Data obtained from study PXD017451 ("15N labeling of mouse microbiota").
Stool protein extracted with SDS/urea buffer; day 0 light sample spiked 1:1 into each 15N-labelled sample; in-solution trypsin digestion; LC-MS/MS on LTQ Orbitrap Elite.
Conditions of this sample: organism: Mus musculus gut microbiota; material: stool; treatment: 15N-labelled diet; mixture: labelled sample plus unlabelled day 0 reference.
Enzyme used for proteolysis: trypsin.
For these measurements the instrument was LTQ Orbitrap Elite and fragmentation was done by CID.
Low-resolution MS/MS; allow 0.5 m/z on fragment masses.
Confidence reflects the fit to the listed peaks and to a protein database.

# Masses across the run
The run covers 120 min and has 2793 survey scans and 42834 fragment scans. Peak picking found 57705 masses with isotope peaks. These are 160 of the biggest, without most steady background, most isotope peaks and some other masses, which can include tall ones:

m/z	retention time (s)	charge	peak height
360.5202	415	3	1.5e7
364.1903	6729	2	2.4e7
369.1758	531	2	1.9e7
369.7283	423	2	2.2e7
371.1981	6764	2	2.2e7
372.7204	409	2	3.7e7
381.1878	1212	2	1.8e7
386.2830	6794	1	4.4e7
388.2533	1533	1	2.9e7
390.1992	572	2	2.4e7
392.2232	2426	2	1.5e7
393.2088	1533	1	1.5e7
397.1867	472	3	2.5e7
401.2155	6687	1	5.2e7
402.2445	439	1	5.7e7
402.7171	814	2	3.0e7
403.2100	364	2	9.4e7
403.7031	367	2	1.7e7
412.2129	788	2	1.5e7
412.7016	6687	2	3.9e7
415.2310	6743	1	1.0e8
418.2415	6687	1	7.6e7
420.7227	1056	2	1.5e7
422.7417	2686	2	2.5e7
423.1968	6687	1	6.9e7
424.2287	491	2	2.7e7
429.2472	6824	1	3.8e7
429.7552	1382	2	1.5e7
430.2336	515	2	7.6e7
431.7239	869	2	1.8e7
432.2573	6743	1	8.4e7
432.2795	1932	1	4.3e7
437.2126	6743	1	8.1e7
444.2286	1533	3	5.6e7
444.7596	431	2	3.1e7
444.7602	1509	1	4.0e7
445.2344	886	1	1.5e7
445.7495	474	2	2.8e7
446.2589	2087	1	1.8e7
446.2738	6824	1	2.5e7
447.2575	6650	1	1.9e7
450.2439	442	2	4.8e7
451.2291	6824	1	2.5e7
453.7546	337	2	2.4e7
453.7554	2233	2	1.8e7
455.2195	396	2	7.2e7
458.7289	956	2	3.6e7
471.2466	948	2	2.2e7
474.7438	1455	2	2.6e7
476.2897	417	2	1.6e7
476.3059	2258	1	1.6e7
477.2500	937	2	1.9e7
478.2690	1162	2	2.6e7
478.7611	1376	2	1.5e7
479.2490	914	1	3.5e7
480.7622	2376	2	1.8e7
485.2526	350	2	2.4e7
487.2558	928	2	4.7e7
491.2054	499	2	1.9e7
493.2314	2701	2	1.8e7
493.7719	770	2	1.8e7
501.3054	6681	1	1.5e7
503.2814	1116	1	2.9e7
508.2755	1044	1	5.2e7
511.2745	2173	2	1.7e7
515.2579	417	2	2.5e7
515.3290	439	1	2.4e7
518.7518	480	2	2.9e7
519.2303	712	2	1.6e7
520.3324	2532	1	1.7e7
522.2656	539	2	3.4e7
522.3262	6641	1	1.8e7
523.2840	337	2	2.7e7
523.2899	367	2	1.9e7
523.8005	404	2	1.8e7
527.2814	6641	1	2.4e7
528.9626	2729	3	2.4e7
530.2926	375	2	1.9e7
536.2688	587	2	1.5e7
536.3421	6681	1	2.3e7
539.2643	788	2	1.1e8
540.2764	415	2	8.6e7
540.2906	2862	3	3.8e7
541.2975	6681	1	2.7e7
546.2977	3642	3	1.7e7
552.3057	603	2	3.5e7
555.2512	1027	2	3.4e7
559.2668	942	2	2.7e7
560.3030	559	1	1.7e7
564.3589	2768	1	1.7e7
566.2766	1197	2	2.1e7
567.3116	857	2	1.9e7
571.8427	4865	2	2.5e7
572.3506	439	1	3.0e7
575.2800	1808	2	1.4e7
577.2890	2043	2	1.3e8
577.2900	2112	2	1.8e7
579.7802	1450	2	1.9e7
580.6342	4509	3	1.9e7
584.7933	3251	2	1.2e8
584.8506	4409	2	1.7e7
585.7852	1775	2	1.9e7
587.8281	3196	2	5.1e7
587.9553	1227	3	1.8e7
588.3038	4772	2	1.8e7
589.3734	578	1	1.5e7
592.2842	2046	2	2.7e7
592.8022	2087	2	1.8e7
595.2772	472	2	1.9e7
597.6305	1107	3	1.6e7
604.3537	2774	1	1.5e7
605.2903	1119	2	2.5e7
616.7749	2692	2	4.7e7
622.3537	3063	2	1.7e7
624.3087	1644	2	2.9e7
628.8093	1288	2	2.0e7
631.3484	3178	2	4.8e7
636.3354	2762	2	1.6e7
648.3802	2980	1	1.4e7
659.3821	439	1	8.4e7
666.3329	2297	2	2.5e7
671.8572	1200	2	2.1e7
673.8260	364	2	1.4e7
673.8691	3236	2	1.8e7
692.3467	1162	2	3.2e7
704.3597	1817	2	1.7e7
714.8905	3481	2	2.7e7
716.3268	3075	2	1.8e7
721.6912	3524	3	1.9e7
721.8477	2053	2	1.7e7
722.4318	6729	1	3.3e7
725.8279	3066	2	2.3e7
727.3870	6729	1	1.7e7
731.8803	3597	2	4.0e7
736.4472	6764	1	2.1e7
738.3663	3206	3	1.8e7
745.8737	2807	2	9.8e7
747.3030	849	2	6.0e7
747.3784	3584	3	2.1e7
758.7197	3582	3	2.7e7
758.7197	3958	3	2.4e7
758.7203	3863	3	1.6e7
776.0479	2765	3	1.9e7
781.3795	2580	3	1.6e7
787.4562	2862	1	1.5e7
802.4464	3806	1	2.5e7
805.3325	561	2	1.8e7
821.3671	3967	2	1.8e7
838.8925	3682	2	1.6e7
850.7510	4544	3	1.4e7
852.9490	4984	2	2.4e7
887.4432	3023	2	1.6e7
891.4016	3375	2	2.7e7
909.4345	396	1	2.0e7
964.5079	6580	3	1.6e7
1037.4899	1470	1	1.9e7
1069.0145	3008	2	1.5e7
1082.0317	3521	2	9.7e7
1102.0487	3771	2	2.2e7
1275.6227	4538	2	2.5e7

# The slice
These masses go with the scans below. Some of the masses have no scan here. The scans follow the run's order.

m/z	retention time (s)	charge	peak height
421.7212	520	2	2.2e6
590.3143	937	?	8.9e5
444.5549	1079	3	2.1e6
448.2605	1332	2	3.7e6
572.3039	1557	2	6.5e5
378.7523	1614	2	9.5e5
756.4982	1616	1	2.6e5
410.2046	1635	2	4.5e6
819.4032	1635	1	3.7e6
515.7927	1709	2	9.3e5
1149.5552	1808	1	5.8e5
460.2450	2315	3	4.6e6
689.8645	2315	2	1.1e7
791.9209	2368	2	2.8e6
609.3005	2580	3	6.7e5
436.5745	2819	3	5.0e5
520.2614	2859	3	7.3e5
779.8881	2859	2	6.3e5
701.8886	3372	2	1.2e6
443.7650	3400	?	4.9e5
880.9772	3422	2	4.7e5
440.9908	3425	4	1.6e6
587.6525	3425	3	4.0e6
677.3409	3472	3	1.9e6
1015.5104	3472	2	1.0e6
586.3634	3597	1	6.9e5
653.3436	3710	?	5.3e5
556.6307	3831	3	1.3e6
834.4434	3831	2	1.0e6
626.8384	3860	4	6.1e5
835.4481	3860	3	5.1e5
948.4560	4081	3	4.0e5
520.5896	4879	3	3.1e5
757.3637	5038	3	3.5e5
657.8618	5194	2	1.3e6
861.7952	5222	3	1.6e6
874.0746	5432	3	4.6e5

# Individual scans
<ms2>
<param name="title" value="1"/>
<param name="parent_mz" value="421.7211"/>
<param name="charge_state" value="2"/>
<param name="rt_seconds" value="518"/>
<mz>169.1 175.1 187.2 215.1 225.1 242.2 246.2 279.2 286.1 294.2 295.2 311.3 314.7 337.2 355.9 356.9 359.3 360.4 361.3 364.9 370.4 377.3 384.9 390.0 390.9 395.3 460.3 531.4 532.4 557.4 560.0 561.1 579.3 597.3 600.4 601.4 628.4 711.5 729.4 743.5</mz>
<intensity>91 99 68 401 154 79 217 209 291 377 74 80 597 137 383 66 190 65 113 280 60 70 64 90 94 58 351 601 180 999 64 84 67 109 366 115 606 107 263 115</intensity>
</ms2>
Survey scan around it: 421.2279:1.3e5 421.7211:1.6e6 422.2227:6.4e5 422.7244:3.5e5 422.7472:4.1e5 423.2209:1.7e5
Matches: {"VDAPVDAR": "confident"}
What each peak is:
y1 175.1
a2 187.2
b2 215.1
y2 246.2
y5(2+) 279.2
b3 286.1
y6(2+) 314.7
y3 361.3
y4 460.3
y5 557.4
b6-H2O 579.3
b6 597.3
y6 628.4
y7 743.5

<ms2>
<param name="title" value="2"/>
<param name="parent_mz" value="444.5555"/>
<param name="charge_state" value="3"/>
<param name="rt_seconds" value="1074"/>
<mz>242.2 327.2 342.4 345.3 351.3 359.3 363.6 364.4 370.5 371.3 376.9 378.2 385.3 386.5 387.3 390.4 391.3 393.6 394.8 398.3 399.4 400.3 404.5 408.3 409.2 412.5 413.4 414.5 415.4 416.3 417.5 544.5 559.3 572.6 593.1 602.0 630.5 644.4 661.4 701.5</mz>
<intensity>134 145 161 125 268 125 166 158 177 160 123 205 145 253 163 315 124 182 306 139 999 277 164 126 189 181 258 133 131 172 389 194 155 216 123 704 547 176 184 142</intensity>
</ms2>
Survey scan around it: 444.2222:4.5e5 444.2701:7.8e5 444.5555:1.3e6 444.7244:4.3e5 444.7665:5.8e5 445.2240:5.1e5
Matches: unknown

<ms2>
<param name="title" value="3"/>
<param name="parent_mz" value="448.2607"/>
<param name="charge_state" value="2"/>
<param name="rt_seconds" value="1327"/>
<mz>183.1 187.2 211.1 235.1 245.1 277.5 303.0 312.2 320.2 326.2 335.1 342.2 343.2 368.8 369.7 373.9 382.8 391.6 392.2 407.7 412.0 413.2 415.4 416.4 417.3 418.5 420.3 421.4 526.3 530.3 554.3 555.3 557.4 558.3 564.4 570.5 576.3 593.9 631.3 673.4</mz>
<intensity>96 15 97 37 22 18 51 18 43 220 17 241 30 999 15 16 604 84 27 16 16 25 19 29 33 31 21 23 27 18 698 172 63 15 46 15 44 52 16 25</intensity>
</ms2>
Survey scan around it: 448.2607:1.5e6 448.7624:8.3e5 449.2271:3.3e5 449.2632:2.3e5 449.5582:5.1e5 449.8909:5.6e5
Matches: {"YRPHPLL": "confident"}
What each peak is:
y2 245.1
b2 320.2
b5(2+) 326.2
y3 342.2
b6(2+) 382.8
b3 417.3
a4 526.3
b4 554.3
b4 iso1 555.3
y5 576.3

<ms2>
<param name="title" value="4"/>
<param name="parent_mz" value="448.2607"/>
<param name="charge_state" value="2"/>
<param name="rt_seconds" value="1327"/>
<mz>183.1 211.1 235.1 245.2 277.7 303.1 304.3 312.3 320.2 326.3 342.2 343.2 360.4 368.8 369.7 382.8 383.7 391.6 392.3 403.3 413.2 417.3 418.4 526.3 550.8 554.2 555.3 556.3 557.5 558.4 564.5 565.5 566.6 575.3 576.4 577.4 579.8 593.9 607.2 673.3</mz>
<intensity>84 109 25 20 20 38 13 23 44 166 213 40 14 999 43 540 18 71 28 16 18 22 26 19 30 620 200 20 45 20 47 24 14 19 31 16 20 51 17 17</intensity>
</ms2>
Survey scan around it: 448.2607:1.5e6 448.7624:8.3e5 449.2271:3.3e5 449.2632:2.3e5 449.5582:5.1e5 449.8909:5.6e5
The same precursor as scan 3 and at about the same time. The peaks in common include scan 3's b2, b3, b4, b5(2+), b6(2+), y2, y3 and y5.
Matches: {"YRPHPLL": "confident"}
What each peak is:
y2 245.2
b2-NH3 303.1
b2 320.2
b5(2+) 326.3
y3 342.2
b6(2+) 382.8
b3 417.3
b4 554.2
b4 iso1 555.3
y5 576.4
y5 iso1 577.4

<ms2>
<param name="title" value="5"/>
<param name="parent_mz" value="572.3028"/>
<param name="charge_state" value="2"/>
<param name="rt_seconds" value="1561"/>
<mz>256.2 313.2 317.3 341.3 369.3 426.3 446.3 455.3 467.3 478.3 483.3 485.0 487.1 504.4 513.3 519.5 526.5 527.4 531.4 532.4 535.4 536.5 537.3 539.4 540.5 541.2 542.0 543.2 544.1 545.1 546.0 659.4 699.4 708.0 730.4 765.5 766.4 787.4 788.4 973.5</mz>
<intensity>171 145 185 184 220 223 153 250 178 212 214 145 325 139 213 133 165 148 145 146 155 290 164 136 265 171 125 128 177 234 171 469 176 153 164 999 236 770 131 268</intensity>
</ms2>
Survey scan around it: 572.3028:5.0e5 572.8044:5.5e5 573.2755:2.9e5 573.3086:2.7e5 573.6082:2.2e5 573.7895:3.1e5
Matches: {"GLGEGAVNEAVK": "confident"}
What each peak is:
y3 317.3
y4 446.3
b6-H2O 467.3
y10(2+) 487.1
y11(2+) 544.1
y6 659.4
y7 730.4
y8 787.4
y8 iso1 788.4
y10 973.5

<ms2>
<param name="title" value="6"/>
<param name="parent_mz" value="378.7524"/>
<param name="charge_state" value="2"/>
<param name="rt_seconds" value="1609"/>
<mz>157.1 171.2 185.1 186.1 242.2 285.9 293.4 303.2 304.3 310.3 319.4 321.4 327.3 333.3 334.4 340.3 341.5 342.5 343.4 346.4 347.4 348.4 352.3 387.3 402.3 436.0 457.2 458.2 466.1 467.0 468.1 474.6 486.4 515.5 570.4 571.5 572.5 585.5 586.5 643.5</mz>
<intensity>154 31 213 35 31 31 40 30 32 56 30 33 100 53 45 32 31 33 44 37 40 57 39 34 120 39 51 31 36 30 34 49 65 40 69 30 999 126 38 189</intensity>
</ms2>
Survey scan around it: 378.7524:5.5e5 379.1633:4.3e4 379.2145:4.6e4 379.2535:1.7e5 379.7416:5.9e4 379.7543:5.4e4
Matches: {"LAGILAAK": "tentative", "LAGAIALK": "tentative"}
What each peak is for the first candidate:
a2 157.1
b2 185.1
b3 242.2
a4 327.3
y4 402.3
y6 572.5
y7 643.5

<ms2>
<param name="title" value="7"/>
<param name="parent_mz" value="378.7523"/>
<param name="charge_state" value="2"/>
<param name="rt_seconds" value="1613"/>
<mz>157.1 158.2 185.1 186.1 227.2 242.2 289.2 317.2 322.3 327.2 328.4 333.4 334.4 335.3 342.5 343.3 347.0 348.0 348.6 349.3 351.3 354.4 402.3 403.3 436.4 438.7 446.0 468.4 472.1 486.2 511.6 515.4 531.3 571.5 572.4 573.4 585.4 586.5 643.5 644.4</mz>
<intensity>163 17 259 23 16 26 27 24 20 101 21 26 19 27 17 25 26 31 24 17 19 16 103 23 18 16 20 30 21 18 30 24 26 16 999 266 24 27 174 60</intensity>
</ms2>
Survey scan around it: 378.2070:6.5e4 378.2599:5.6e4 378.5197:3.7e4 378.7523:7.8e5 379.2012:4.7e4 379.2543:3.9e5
Matches: {"LAGILAAK": "confident"}
What each peak is:
a2 157.1
b2 185.1
b3 242.2
y3 289.2
a4 327.2
y4 402.3
y4 iso1 403.3
b5 468.4
y5 515.4
y6 572.4
y6 iso1 573.4
y7 643.5
y7 iso1 644.4

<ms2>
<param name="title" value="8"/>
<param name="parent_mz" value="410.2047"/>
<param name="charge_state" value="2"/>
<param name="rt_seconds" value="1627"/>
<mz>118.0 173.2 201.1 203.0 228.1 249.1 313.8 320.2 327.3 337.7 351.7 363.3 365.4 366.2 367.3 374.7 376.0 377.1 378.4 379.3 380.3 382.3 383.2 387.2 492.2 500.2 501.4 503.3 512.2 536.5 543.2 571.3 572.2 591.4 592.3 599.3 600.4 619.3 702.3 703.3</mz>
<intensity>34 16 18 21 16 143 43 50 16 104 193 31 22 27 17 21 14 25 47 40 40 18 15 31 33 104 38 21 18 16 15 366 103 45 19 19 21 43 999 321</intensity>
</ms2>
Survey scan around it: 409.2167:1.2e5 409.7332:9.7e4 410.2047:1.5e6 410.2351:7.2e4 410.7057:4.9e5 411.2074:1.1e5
Matches: {"DRDIAMV": "fairly confident"}
What each peak is:
y1 118.0
y2 249.1
y3 320.2
b6(2+) 351.7
b3 387.2
b4 500.2
b4 iso1 501.4
b5 571.3
b5 iso1 572.2
b6 702.3
b6 iso1 703.3

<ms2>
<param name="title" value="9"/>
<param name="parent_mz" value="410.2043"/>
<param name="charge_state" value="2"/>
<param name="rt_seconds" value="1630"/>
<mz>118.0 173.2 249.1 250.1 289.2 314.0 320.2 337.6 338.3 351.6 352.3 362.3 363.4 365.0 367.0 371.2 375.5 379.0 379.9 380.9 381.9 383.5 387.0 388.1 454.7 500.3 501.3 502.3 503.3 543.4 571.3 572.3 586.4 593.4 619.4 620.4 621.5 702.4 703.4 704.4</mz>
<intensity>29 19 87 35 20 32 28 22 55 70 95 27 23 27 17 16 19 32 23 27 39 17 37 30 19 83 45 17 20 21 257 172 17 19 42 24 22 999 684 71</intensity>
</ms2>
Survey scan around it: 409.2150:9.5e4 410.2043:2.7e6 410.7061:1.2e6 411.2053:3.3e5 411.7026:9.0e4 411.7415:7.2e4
Same precursor as scan 8 and at about the same time. Recurring here: scan 8's b4, b5, b6, y1, y2 and y3.
Matches: {"DRDIAMV": "confident"}
What each peak is:
y1 118.0
y2 249.1
y3 320.2
b4 500.3
a5 543.4
b5 571.3
b6 702.4

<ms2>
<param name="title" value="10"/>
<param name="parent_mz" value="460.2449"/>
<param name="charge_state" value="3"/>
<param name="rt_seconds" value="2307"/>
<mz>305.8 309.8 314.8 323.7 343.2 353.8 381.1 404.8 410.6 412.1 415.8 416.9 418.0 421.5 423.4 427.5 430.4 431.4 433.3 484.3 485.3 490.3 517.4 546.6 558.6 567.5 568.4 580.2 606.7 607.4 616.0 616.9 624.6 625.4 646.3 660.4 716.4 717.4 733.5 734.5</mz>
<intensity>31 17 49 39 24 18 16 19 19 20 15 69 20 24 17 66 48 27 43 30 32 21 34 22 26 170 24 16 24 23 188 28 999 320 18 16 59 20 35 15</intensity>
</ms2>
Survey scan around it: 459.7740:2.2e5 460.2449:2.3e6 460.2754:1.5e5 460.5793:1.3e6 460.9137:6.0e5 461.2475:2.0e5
Matches: {"KTISSEDKPFNL": "confident"}
What each peak is:
b3 343.2
b4 430.4
y4 490.3
b5 517.4
b10(2+) 567.5
b11(2+) 624.6
y6 733.5
y6 iso1 734.5

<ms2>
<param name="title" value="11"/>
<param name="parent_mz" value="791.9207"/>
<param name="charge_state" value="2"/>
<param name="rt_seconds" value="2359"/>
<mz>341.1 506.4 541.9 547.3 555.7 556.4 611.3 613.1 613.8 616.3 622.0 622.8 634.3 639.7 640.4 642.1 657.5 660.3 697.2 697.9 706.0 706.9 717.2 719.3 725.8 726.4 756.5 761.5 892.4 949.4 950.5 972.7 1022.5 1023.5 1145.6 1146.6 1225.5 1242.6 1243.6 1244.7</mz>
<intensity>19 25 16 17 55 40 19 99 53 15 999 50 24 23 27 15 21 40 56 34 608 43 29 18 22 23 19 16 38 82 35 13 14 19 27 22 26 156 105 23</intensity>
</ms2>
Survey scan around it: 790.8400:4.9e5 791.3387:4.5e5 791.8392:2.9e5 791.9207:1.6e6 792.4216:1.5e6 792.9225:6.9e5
Matches: {"ATPAPPVGPALGQHGVN": "confident"}
What each peak is:
b4 341.1
y6 611.3
y13(2+) 622.0
b7 634.3
y14(2+) 657.5
y15(2+) 706.0
y9 892.4
y10 949.4
y10 iso1 950.5
y12 1145.6
y12 iso1 1146.6
y13-NH3 1225.5
y13 1242.6
y13 iso1 1243.6

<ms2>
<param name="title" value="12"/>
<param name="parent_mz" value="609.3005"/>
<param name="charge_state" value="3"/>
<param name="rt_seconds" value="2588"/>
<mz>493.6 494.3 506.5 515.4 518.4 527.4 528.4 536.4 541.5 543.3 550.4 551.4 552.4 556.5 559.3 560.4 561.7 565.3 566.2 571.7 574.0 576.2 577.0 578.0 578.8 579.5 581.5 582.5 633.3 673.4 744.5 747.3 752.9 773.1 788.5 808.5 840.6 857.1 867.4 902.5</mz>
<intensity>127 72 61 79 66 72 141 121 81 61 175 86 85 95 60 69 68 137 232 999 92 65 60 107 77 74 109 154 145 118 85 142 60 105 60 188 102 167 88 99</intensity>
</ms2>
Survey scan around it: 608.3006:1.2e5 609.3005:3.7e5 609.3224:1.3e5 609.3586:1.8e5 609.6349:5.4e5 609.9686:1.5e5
Matches: {"IPAGTTYYLVNPHDHQ": "confident"}
What each peak is:
y4 536.4
b6 541.5
y15(3+) 571.7
y5 633.3
y12(2+) 744.5
y6 747.3
y13(2+) 773.1
y14(2+) 808.5
b15(2+) 840.6
y15(2+) 857.1
b8 867.4

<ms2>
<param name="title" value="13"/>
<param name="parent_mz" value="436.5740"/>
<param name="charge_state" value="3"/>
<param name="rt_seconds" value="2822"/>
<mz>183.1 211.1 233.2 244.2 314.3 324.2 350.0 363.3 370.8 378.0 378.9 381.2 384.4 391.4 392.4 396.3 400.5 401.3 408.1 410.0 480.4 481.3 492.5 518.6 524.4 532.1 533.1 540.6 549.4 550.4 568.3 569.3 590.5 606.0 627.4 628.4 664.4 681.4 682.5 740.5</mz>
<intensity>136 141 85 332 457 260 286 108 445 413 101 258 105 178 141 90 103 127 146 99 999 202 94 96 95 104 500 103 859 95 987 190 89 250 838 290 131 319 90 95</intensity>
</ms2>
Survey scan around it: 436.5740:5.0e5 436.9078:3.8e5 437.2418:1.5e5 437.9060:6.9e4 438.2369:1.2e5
Matches: {"PINAGDLFVHPK": "confident"}
What each peak is:
a2 183.1
b2 211.1
y2 244.2
y5(2+) 314.3
y6(2+) 370.8
y3 381.2
b4 396.3
y4 480.4
y4 iso1 481.3
y9(2+) 492.5
b10(2+) 533.1
y10(2+) 549.4
b6 568.3
b6 iso1 569.3
y11(2+) 606.0
y5 627.4
y5 iso1 628.4
b7 681.4
b7 iso1 682.5
y6 740.5

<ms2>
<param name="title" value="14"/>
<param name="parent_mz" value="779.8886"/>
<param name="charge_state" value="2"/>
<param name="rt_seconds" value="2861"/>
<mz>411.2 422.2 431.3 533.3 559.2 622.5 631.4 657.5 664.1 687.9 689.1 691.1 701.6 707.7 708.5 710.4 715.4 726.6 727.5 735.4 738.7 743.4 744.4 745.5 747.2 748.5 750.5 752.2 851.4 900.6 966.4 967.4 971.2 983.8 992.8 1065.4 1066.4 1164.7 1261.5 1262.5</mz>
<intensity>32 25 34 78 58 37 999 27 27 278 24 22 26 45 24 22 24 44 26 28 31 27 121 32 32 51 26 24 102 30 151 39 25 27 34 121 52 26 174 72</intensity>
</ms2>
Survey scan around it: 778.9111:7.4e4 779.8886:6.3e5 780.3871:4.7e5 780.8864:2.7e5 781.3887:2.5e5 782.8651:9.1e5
Matches: {"ALLPVVDYEHC(cam)SR": "confident"}
What each peak is:
y3 422.2
y8(2+) 533.3
y4 559.2
y10(2+) 631.4
y11(2+) 687.9
b7 708.5
y12(2+) 744.4
y6 851.4
y7 966.4
y7 iso1 967.4
y8 1065.4
y8 iso1 1066.4
y10 1261.5
y10 iso1 1262.5

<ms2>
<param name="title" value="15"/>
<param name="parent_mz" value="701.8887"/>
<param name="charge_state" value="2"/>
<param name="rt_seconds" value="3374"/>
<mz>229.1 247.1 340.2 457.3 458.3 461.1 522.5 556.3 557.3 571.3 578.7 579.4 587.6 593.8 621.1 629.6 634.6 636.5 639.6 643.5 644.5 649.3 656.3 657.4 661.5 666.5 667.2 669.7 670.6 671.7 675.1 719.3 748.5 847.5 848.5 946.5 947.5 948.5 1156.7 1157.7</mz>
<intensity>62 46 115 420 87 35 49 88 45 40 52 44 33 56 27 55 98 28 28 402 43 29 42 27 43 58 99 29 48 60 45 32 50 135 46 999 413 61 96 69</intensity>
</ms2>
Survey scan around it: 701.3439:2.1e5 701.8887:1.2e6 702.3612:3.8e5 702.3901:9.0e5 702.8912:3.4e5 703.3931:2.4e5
Matches: {"RIGGATYQVPIEV": "confident"}
What each peak is:
y2-H2O 229.1
y2 247.1
y4 457.3
y4 iso1 458.3
y5 or b6 556.3
b12-H2O(2+) 634.6
b12(2+) 643.5
y6-NH3 667.2
b7 719.3
y7 or b8 847.5
b9 946.5
b9 iso1 947.5
b11 1156.7
b11 iso1 1157.7

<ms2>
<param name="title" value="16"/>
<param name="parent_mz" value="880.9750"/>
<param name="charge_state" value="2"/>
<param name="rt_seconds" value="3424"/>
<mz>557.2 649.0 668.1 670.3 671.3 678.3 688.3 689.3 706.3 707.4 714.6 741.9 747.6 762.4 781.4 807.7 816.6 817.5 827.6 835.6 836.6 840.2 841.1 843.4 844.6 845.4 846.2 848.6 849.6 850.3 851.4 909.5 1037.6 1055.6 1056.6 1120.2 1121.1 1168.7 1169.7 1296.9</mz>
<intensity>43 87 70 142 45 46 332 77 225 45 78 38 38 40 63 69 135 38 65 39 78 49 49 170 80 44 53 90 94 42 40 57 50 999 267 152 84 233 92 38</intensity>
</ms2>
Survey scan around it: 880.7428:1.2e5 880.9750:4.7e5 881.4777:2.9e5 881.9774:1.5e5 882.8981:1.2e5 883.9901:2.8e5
Matches: {"EGYDKLPDEALAALKK": "fairly confident"}
What each peak is:
y12(2+) 649.0
a6 678.3
b6-H2O 688.3
b6 706.3
b6 iso1 707.4
y7 714.6
y15(2+) 816.6
y8 843.4
y8 iso1 844.6
y10-H2O 1037.6
y10 1055.6
y10 iso1 1056.6
y11 1168.7
y11 iso1 1169.7
y12 1296.9

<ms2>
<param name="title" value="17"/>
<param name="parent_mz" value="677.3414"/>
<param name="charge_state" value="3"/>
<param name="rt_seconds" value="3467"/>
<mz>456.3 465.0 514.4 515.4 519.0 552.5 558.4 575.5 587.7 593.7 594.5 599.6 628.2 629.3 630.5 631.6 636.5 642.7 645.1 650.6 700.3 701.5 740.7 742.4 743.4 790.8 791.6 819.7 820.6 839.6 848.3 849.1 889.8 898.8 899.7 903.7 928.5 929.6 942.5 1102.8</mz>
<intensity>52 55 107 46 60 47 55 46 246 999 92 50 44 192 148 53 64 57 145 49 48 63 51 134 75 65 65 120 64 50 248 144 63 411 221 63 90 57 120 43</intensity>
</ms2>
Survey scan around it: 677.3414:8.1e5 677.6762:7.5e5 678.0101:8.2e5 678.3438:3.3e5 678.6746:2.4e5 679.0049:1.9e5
Matches: {"FSTGGTNRPAIWIDTGIHS": "confident"}
What each peak is:
y5 514.4
y5 iso1 515.4
y17-H2O(3+) 593.7
y6 629.3
b12(2+) 645.1
b13(2+) 701.5
y13(2+) 740.7
y7 742.4
y7 iso1 743.4
y15(2+) 819.7
y16(2+) 848.3
y17(2+) 898.8
y8 928.5
y8 iso1 929.6
b11 1102.8

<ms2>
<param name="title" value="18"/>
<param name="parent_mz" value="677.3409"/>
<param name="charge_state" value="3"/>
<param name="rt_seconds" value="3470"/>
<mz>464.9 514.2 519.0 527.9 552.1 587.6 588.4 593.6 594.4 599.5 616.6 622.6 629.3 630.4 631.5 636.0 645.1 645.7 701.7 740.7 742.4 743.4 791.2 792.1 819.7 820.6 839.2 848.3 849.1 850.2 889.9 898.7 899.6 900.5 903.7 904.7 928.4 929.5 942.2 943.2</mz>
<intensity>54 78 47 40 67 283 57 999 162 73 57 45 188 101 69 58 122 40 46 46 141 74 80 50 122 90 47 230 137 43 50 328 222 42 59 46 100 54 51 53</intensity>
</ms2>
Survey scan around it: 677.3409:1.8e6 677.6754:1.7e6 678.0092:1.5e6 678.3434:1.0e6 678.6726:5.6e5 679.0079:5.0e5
The same precursor as scan 17 and at about the same time. Recurring here: that scan's b12(2+), y5, y6, y7, y8, y15(2+), y16(2+) and y17(2+).
Matches: {"FSTGGTNRPAIWIDTGIHS": "confident"}
What each peak is:
y5 514.2
y17-H2O(3+) 593.6
y6 629.3
y6 iso1 630.4
b12(2+) 645.1
y7 742.4
y7 iso1 743.4
y14(2+) 791.2
y15(2+) 819.7
y16(2+) 848.3
y17(2+) 898.7
y8 928.4
y8 iso1 929.5
y18(2+) 942.2

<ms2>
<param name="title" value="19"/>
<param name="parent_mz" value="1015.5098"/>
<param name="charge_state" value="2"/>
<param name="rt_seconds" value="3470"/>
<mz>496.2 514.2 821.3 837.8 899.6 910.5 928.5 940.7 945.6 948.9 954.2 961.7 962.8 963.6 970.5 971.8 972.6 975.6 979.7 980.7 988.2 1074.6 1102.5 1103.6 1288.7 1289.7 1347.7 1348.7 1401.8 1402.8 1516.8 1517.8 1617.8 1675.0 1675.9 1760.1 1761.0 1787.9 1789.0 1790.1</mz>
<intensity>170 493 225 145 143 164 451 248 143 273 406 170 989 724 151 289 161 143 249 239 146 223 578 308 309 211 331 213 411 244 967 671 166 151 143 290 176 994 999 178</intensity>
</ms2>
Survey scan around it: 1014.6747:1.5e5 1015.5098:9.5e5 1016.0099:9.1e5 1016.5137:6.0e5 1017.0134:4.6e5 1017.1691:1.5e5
The same neutral mass as scan 17, in a different charge state and at about the same time. Shared peaks include scan 17's b11, y5 and y8.
Matches: {"FSTGGTNRPAIWIDTGIHS": "confident"}
What each peak is:
y5-H2O 496.2
y5 514.2
b8 821.3
y8-H2O 910.5
y8 928.5
a11 1074.6
b11 1102.5
b11 iso1 1103.6
b12 1288.7
b12 iso1 1289.7
b13 1401.8
b13 iso1 1402.8
b14 1516.8
b14 iso1 1517.8
b15 1617.8
b17 1787.9
b17 iso1 1789.0

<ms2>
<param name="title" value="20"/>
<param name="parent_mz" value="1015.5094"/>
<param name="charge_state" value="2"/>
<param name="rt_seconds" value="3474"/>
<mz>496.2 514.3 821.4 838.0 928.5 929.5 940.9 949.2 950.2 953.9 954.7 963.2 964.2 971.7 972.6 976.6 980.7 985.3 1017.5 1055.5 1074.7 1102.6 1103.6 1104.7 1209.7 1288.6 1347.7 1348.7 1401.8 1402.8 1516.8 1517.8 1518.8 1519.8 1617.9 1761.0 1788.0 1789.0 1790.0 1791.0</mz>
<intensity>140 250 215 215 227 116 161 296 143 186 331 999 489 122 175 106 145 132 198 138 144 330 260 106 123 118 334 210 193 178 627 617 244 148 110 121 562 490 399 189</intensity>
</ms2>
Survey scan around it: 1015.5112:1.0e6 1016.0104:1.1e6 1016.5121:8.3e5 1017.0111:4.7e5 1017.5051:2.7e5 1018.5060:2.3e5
The same precursor as scan 19 and at about the same time. The peaks in common include that scan's b11, b12, b13, b14, b15, b17, y5 and y8.
Matches: {"FSTGGTNRPAIWIDTGIHS": "confident"}
What each peak is:
y5-H2O 496.2
y5 514.3
b8 821.4
b16(2+) 838.0
y8 928.5
y8 iso1 929.5
b18(2+) 963.2
b11 1102.6
b11 iso1 1103.6
y11 1209.7
b12 1288.6
b13 1401.8
b13 iso1 1402.8
b14 1516.8
b14 iso1 1517.8
b15 1617.9
b17 1788.0
b17 iso1 1789.0

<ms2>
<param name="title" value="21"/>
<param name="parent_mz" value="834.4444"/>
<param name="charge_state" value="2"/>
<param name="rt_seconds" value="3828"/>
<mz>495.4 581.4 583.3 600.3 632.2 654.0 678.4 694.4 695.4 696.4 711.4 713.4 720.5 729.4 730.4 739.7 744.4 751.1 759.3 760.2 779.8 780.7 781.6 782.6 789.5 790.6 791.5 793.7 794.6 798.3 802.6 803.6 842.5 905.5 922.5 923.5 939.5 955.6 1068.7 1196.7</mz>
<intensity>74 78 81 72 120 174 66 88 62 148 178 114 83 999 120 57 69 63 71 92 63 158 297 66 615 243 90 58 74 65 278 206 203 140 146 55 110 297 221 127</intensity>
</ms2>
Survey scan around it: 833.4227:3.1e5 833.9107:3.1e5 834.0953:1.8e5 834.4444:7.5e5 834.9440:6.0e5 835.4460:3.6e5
Matches: {"DINEGALLLPHFNSK": "confident"}
What each peak is:
y4 495.4
b6-NH3 583.3
b6 600.3
b7-NH3 696.4
y6-H2O or y13-H2O(2+) 711.4
b7 713.4
y13(2+) 720.5
y6 729.4
y6 iso1 730.4
y7 842.5
b9-NH3 922.5
b9-NH3 iso1 923.5
b9 939.5
y8 955.6
y9 1068.7
y11 1196.7

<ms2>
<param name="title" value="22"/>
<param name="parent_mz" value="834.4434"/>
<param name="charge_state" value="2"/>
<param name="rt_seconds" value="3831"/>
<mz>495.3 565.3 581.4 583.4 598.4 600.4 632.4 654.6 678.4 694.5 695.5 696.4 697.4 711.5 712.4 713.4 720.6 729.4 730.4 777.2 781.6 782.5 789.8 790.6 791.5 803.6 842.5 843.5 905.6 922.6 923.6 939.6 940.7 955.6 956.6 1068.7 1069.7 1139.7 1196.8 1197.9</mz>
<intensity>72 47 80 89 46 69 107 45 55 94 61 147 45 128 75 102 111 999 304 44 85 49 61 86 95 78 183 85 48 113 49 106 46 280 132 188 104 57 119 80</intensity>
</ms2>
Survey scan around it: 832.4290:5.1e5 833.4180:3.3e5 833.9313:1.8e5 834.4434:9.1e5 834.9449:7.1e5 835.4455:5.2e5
The same precursor as scan 21 and at about the same time. The peaks in common include scan 21's b9, y4, y6, y7, y8, y9, y11 and y13(2+).
Matches: {"DINEGALLLPHFNSK": "confident"}
What each peak is:
y4 495.3
b6-NH3 583.4
b6 600.4
y5 632.4
y12-H2O(2+) 654.6
b7-NH3 696.4
b7-NH3 iso1 697.4
y6-H2O or y13-H2O(2+) 711.5
b7 713.4
y13(2+) 720.6
y6 729.4
y6 iso1 730.4
y14(2+) 777.2
y7 842.5
y7 iso1 843.5
b9-NH3 922.6
b9-NH3 iso1 923.6
b9 939.6
b9 iso1 940.7
y8 955.6
y8 iso1 956.6
y9 1068.7
y9 iso1 1069.7
y10 1139.7
y11 1196.8
y11 iso1 1197.9

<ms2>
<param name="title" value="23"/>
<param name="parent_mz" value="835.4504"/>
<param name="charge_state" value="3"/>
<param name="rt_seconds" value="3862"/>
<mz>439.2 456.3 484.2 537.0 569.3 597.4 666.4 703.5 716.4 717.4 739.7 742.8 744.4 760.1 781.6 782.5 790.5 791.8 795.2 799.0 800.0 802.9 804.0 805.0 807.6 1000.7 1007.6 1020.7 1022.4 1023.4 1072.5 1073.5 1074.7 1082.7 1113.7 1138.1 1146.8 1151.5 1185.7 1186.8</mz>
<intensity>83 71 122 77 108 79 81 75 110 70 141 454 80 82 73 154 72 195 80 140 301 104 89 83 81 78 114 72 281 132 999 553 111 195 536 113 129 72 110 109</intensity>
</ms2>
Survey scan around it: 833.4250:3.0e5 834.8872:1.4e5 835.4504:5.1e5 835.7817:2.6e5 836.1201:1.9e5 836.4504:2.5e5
Matches: {"IVQFQSKPNTILLPHHADADFL": "fairly confident"}
What each peak is:
b6 703.5
b20(3+) 742.8
b14-H2O(2+) 781.6
b14(2+) 790.5
b18(2+) 1020.7
y9 1022.4
y9 iso1 1023.4
y19(2+) 1082.7
b20(2+) 1113.7
y20(2+) 1146.8

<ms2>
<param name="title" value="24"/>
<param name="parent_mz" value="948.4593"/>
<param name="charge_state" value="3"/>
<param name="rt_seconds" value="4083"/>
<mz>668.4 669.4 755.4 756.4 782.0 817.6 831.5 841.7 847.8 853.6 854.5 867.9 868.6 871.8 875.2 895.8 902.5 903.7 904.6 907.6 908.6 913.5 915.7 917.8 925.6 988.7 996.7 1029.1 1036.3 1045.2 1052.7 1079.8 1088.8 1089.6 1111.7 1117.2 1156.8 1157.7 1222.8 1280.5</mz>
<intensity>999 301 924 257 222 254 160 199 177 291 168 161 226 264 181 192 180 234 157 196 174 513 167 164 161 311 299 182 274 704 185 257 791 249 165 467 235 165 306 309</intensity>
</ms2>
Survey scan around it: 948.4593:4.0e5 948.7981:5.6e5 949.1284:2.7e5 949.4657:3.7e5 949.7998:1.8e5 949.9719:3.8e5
Matches: {"GLDPEVELFRGESSDTDAGLSPGIEPR": "fairly confident"}
What each peak is:
y6 668.4
y6 iso1 669.4
y7 755.4
y7 iso1 756.4
b8 or y24(3+) 853.6
y8 868.6
y9-H2O 907.6
b17-H2O(2+) 915.7
y9 925.6
b19(2+) 988.7
y10 996.7
b20-H2O(2+) 1036.3
b20(2+) 1045.2
y20(2+) 1052.7
b21-H2O(2+) 1079.8
b21(2+) 1088.8
y11 1111.7
y21(2+) 1117.2
b23-H2O(2+) or b10 1156.8

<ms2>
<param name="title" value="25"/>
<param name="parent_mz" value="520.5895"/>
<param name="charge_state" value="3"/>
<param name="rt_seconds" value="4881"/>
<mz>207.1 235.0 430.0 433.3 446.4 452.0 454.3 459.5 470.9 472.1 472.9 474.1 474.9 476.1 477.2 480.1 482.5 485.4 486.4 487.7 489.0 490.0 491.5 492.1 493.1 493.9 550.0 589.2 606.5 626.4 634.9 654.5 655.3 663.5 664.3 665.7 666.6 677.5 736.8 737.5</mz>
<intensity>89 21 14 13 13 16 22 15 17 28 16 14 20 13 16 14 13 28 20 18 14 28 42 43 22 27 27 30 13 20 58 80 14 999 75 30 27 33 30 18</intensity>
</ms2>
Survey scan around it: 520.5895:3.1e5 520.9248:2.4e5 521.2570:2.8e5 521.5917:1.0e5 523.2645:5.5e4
Matches: no confident match

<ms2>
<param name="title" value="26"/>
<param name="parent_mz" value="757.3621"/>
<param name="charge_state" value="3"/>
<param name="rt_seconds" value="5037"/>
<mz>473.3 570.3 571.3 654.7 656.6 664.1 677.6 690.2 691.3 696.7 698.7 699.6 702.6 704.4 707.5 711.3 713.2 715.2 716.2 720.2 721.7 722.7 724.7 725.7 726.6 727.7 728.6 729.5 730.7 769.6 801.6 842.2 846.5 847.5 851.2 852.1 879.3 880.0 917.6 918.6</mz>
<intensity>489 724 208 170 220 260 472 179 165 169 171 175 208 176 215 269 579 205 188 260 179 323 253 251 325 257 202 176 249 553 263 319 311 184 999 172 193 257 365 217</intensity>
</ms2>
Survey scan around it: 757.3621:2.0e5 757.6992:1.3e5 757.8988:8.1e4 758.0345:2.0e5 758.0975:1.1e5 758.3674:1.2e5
Matches: {"DRDIAMVFQNYALYPHMSV": "fairly confident"}
What each peak is:
y4 473.3
y5 570.3
b11(2+) 677.6
b12(2+) 713.2
b13(2+) 769.6
b7 801.6
y7 846.5
y7 iso1 847.5
b14(2+) 851.2
y8 917.6
y8 iso1 918.6

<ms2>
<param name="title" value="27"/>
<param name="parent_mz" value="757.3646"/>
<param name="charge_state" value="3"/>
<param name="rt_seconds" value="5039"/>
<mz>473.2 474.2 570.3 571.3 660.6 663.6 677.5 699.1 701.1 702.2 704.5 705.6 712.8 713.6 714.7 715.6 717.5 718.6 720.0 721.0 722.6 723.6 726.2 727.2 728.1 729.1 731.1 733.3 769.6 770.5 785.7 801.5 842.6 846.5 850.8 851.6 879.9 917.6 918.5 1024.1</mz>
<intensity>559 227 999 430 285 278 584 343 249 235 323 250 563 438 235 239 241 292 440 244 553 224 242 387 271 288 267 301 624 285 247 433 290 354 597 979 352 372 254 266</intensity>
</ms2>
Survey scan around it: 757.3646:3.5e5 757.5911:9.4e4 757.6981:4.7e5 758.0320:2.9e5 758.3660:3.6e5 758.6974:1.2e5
Same precursor as scan 26 and at about the same time. The peaks in common include scan 26's b7, b11(2+), b12(2+), b13(2+), y4, y5, y7 and y8.
Matches: {"DRDIAMVFQNYALYPHMSV": "confident"}
What each peak is:
y4 473.2
y4 iso1 474.2
y5 570.3
b11(2+) 677.5
b12(2+) 712.8
b18(3+) 718.6
y6 733.3
b13(2+) 769.6
b7 801.5
y7 846.5
b14(2+) or y14(2+) 850.8
y8 917.6
y8 iso1 918.5

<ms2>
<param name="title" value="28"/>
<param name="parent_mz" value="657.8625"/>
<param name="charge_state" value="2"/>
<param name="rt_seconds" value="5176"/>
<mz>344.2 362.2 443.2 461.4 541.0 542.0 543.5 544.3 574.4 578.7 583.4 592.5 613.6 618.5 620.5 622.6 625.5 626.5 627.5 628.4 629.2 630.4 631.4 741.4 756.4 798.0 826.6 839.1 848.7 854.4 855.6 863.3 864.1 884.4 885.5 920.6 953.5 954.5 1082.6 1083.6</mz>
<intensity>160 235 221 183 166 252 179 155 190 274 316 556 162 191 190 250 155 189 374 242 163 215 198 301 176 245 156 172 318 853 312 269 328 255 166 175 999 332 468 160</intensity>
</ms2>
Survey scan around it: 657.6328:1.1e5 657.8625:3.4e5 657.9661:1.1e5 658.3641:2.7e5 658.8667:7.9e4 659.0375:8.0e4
Matches: {"EGIIQEALVETI": "fairly confident"}
What each peak is:
y3-H2O 344.2
y3 362.2
y4 461.4
y5 574.4
b7 741.4
y7-H2O 756.4
b8 854.4
b8 iso1 855.6
b9 953.5
b9 iso1 954.5
b10 1082.6
b10 iso1 1083.6

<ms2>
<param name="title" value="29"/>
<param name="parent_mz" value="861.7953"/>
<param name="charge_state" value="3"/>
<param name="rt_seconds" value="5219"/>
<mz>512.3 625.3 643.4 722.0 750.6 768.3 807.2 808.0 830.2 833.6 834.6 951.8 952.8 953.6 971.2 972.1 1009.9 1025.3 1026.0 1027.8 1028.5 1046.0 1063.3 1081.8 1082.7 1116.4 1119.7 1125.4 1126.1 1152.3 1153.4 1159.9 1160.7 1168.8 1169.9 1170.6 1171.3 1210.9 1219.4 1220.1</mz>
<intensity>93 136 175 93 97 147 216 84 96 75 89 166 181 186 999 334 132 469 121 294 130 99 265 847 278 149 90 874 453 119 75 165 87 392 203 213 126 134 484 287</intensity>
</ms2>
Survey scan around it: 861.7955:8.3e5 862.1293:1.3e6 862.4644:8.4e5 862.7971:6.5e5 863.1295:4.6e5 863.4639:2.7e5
Matches: {"MITLAIPVNKPGRFESFFLSSTQ": "confident"}
What each peak is:
b5-H2O 512.3
b6-H2O 625.3
b6 643.4
b15(2+) 834.6
b17(2+) 951.8
b9 953.6
y17(2+) 971.2
b18(2+) 1025.3
y18(2+) 1027.8
y19(2+) 1063.3
b19(2+) or b10 1081.8
y20(2+) 1119.7
b20(2+) 1125.4
b21-H2O(2+) 1159.9
b21(2+) 1168.8
y21(2+) 1170.6
b22(2+) 1219.4

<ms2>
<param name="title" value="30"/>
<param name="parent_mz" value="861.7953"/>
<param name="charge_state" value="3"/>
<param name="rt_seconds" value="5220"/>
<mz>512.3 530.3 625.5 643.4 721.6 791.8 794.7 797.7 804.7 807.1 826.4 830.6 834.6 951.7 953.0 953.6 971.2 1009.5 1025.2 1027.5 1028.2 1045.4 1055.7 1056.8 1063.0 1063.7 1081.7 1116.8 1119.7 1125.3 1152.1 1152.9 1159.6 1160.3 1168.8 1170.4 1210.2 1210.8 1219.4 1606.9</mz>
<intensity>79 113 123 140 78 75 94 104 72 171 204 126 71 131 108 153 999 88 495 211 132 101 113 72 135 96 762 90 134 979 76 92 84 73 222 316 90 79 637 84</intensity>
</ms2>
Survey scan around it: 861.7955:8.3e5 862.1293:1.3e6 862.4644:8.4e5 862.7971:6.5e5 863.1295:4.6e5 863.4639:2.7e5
Same precursor as scan 29 and at about the same time. Recurring here: that scan's b18(2+), b20(2+), b21(2+), b22(2+), y17(2+), y19(2+), y20(2+) and y21(2+).
Matches: {"MITLAIPVNKPGRFESFFLSSTQ": "confident"}
What each peak is:
b5-H2O 512.3
b5 530.3
b6-H2O 625.5
b6 643.4
b19(3+) 721.6
b15(2+) 834.6
b17(2+) 951.7
b9 953.6
y17(2+) 971.2
b18(2+) 1025.2
y9-H2O or y18(2+) 1027.5
y9 1045.4
y19(2+) 1063.0
b19(2+) or b10 1081.7
y20(2+) 1119.7
b20(2+) 1125.3
b21-H2O(2+) 1159.6
b21(2+) 1168.8
y21(2+) 1170.4
b22-H2O(2+) 1210.2
b22(2+) 1219.4

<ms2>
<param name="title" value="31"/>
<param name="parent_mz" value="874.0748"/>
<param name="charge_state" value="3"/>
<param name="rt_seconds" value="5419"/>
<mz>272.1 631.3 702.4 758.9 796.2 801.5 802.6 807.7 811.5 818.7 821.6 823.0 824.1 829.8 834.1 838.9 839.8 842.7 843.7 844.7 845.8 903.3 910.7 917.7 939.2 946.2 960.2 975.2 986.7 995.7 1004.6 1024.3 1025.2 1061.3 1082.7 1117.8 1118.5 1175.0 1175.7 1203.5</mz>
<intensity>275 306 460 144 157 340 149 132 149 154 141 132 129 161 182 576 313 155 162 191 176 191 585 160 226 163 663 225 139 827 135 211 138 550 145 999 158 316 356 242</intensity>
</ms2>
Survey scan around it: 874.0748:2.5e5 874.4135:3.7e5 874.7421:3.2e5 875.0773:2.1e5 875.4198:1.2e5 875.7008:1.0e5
Matches: {"IAC(cam)DLVDEGHKTEEEAVAMIDPR + a sodium ion in place of a proton (+21.982 Da) (site open)": "tentative"}
What each peak is:
y2 272.1
y5 631.3
y6 702.4
y7 801.5
y7 iso1 802.6
b16(2+) 910.7
y16(2+) 917.7
b17(2+) 960.2
y17(2+) 975.2
b18-H2O(2+) 986.7
b18(2+) 995.7
y18(2+) 1024.3
b19(2+) 1061.3
b20(2+) 1117.8
b21(2+) 1175.0

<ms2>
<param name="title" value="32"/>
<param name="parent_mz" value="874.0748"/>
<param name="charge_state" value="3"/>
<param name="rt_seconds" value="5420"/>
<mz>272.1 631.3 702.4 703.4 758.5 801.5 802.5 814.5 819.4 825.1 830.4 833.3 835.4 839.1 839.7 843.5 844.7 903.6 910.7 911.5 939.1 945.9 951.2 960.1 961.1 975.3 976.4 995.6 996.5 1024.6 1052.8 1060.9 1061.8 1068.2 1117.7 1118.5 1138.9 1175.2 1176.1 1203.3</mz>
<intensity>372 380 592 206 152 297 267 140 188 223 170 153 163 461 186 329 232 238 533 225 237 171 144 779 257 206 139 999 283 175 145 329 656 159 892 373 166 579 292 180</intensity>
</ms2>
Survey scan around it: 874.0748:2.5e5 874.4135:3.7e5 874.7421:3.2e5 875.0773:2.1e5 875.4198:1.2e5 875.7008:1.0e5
Matches: {"IAC(cam)DLVDEGHKTEEEAVAMIDPR with a sodium ion in place of a proton (+21.982 Da) (unlocalised)": "tentative"}
What each peak is:
y2 272.1
y5 631.3
y6 702.4
y6 iso1 703.4
y7 801.5
b16(2+) 910.7
b17-H2O(2+) 951.2
b17(2+) 960.1
y17(2+) 975.3
b18(2+) 995.6
y18(2+) 1024.6
b19(2+) 1060.9
b20(2+) 1117.7
y20(2+) 1138.9
b21(2+) 1175.2

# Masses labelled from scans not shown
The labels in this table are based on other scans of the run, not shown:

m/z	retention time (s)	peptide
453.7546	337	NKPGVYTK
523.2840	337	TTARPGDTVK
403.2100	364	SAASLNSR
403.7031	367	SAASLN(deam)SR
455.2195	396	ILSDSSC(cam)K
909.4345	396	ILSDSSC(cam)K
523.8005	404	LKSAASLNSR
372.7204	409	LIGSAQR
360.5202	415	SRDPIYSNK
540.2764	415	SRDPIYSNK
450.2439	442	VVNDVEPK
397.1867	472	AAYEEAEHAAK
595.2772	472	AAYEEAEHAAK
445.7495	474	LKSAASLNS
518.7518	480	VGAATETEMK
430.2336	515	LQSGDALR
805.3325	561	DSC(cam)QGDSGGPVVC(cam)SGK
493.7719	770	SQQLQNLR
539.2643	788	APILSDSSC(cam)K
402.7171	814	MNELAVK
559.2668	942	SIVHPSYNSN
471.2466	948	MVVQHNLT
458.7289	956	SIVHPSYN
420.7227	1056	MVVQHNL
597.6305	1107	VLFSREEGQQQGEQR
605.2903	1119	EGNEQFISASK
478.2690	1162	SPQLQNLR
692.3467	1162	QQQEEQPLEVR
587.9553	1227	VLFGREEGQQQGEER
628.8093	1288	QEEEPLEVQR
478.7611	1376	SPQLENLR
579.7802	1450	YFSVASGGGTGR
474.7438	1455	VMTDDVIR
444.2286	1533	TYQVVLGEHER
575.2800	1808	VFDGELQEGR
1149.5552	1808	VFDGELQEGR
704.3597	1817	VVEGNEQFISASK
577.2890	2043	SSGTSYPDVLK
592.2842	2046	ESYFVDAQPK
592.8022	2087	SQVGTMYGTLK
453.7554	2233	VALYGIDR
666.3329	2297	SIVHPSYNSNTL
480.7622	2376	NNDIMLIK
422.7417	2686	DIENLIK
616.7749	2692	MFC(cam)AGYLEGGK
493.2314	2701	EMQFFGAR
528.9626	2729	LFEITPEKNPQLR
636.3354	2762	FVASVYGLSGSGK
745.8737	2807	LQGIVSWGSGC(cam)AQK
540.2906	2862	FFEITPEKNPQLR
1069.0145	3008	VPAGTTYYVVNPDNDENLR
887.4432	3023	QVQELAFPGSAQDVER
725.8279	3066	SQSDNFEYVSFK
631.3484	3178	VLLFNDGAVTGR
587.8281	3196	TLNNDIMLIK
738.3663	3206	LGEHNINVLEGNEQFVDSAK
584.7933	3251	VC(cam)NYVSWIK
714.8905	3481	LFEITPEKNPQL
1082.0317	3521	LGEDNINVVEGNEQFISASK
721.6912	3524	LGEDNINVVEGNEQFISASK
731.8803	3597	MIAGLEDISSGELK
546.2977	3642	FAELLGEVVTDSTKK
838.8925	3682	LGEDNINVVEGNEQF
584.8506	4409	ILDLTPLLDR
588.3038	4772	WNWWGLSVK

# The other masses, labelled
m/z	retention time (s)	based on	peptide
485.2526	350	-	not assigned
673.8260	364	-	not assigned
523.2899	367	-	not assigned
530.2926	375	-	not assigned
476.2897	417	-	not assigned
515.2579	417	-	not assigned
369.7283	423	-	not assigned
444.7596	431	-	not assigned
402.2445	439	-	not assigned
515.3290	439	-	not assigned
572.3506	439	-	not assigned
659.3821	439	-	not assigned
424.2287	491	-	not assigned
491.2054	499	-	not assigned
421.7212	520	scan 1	VDAPVDAR
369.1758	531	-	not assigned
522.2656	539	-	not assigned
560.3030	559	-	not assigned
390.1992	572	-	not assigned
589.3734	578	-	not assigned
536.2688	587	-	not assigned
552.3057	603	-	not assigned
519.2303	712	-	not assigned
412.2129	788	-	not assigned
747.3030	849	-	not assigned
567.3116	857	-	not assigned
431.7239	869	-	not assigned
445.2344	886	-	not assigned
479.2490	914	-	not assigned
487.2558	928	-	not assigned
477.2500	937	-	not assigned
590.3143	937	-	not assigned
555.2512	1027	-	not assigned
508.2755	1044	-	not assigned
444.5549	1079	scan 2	not assigned
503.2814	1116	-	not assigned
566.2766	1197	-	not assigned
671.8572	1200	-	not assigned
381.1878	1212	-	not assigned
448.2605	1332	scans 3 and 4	YRPHPLL
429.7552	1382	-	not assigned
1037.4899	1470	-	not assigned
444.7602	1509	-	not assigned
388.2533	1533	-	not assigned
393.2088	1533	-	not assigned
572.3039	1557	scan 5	GLGEGAVNEAVK
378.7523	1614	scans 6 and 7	LAGILAAK
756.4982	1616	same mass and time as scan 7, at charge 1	LAGILAAK
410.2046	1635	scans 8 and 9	DRDIAMV
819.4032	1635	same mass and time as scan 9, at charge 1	DRDIAMV
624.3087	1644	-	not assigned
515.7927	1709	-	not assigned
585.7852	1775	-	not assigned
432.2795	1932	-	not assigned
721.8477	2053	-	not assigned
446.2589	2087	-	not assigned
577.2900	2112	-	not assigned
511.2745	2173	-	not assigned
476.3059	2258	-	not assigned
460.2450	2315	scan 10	KTISSEDKPFNL
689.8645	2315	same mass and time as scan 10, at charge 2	KTISSEDKPFNL
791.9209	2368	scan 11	ATPAPPVGPALGQHGVN
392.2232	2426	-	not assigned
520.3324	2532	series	likely a PEG-type polymer or detergent, in a series 44.026 Da apart in neutral mass
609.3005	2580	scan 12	IPAGTTYYLVNPHDHQ
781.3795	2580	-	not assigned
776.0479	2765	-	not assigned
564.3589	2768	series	likely a PEG-type polymer or detergent, in a series 44.026 Da apart in neutral mass
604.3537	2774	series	likely a PEG-type polymer or detergent, in a series 44.026 Da apart in neutral mass
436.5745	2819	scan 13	PINAGDLFVHPK
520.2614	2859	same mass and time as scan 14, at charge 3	ALLPVVDYEHC(cam)SR
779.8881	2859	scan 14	ALLPVVDYEHC(cam)SR
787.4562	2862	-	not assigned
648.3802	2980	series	likely a PEG-type polymer or detergent, in a series 44.026 Da apart in neutral mass
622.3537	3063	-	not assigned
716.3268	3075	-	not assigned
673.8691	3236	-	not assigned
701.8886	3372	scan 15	RIGGATYQVPIEV
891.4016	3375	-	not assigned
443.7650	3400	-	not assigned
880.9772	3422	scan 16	EGYDKLPDEALAALKK
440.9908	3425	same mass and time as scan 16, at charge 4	EGYDKLPDEALAALKK
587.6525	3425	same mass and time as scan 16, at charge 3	EGYDKLPDEALAALKK
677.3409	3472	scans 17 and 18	FSTGGTNRPAIWIDTGIHS
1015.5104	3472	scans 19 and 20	FSTGGTNRPAIWIDTGIHS
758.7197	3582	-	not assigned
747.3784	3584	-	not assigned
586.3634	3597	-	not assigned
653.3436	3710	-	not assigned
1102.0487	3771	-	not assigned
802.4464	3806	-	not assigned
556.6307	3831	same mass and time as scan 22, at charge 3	DINEGALLLPHFNSK
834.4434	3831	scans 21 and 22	DINEGALLLPHFNSK
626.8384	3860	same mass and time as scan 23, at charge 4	IVQFQSKPNTILLPHHADADFL
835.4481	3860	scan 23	IVQFQSKPNTILLPHHADADFL
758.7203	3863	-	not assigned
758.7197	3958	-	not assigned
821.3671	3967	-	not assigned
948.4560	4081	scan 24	GLDPEVELFRGESSDTDAGLSPGIEPR
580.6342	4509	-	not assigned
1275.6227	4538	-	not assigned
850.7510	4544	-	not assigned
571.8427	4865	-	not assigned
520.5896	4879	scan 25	not assigned
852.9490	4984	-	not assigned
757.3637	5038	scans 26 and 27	DRDIAMVFQNYALYPHMSV
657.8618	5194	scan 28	EGIIQEALVETI
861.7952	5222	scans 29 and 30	MITLAIPVNKPGRFESFFLSSTQ
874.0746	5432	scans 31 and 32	IAC(cam)DLVDEGHKTEEEAVAMIDPR with a sodium ion in place of a proton (+21.982 Da) (unlocalised) (only a guess)
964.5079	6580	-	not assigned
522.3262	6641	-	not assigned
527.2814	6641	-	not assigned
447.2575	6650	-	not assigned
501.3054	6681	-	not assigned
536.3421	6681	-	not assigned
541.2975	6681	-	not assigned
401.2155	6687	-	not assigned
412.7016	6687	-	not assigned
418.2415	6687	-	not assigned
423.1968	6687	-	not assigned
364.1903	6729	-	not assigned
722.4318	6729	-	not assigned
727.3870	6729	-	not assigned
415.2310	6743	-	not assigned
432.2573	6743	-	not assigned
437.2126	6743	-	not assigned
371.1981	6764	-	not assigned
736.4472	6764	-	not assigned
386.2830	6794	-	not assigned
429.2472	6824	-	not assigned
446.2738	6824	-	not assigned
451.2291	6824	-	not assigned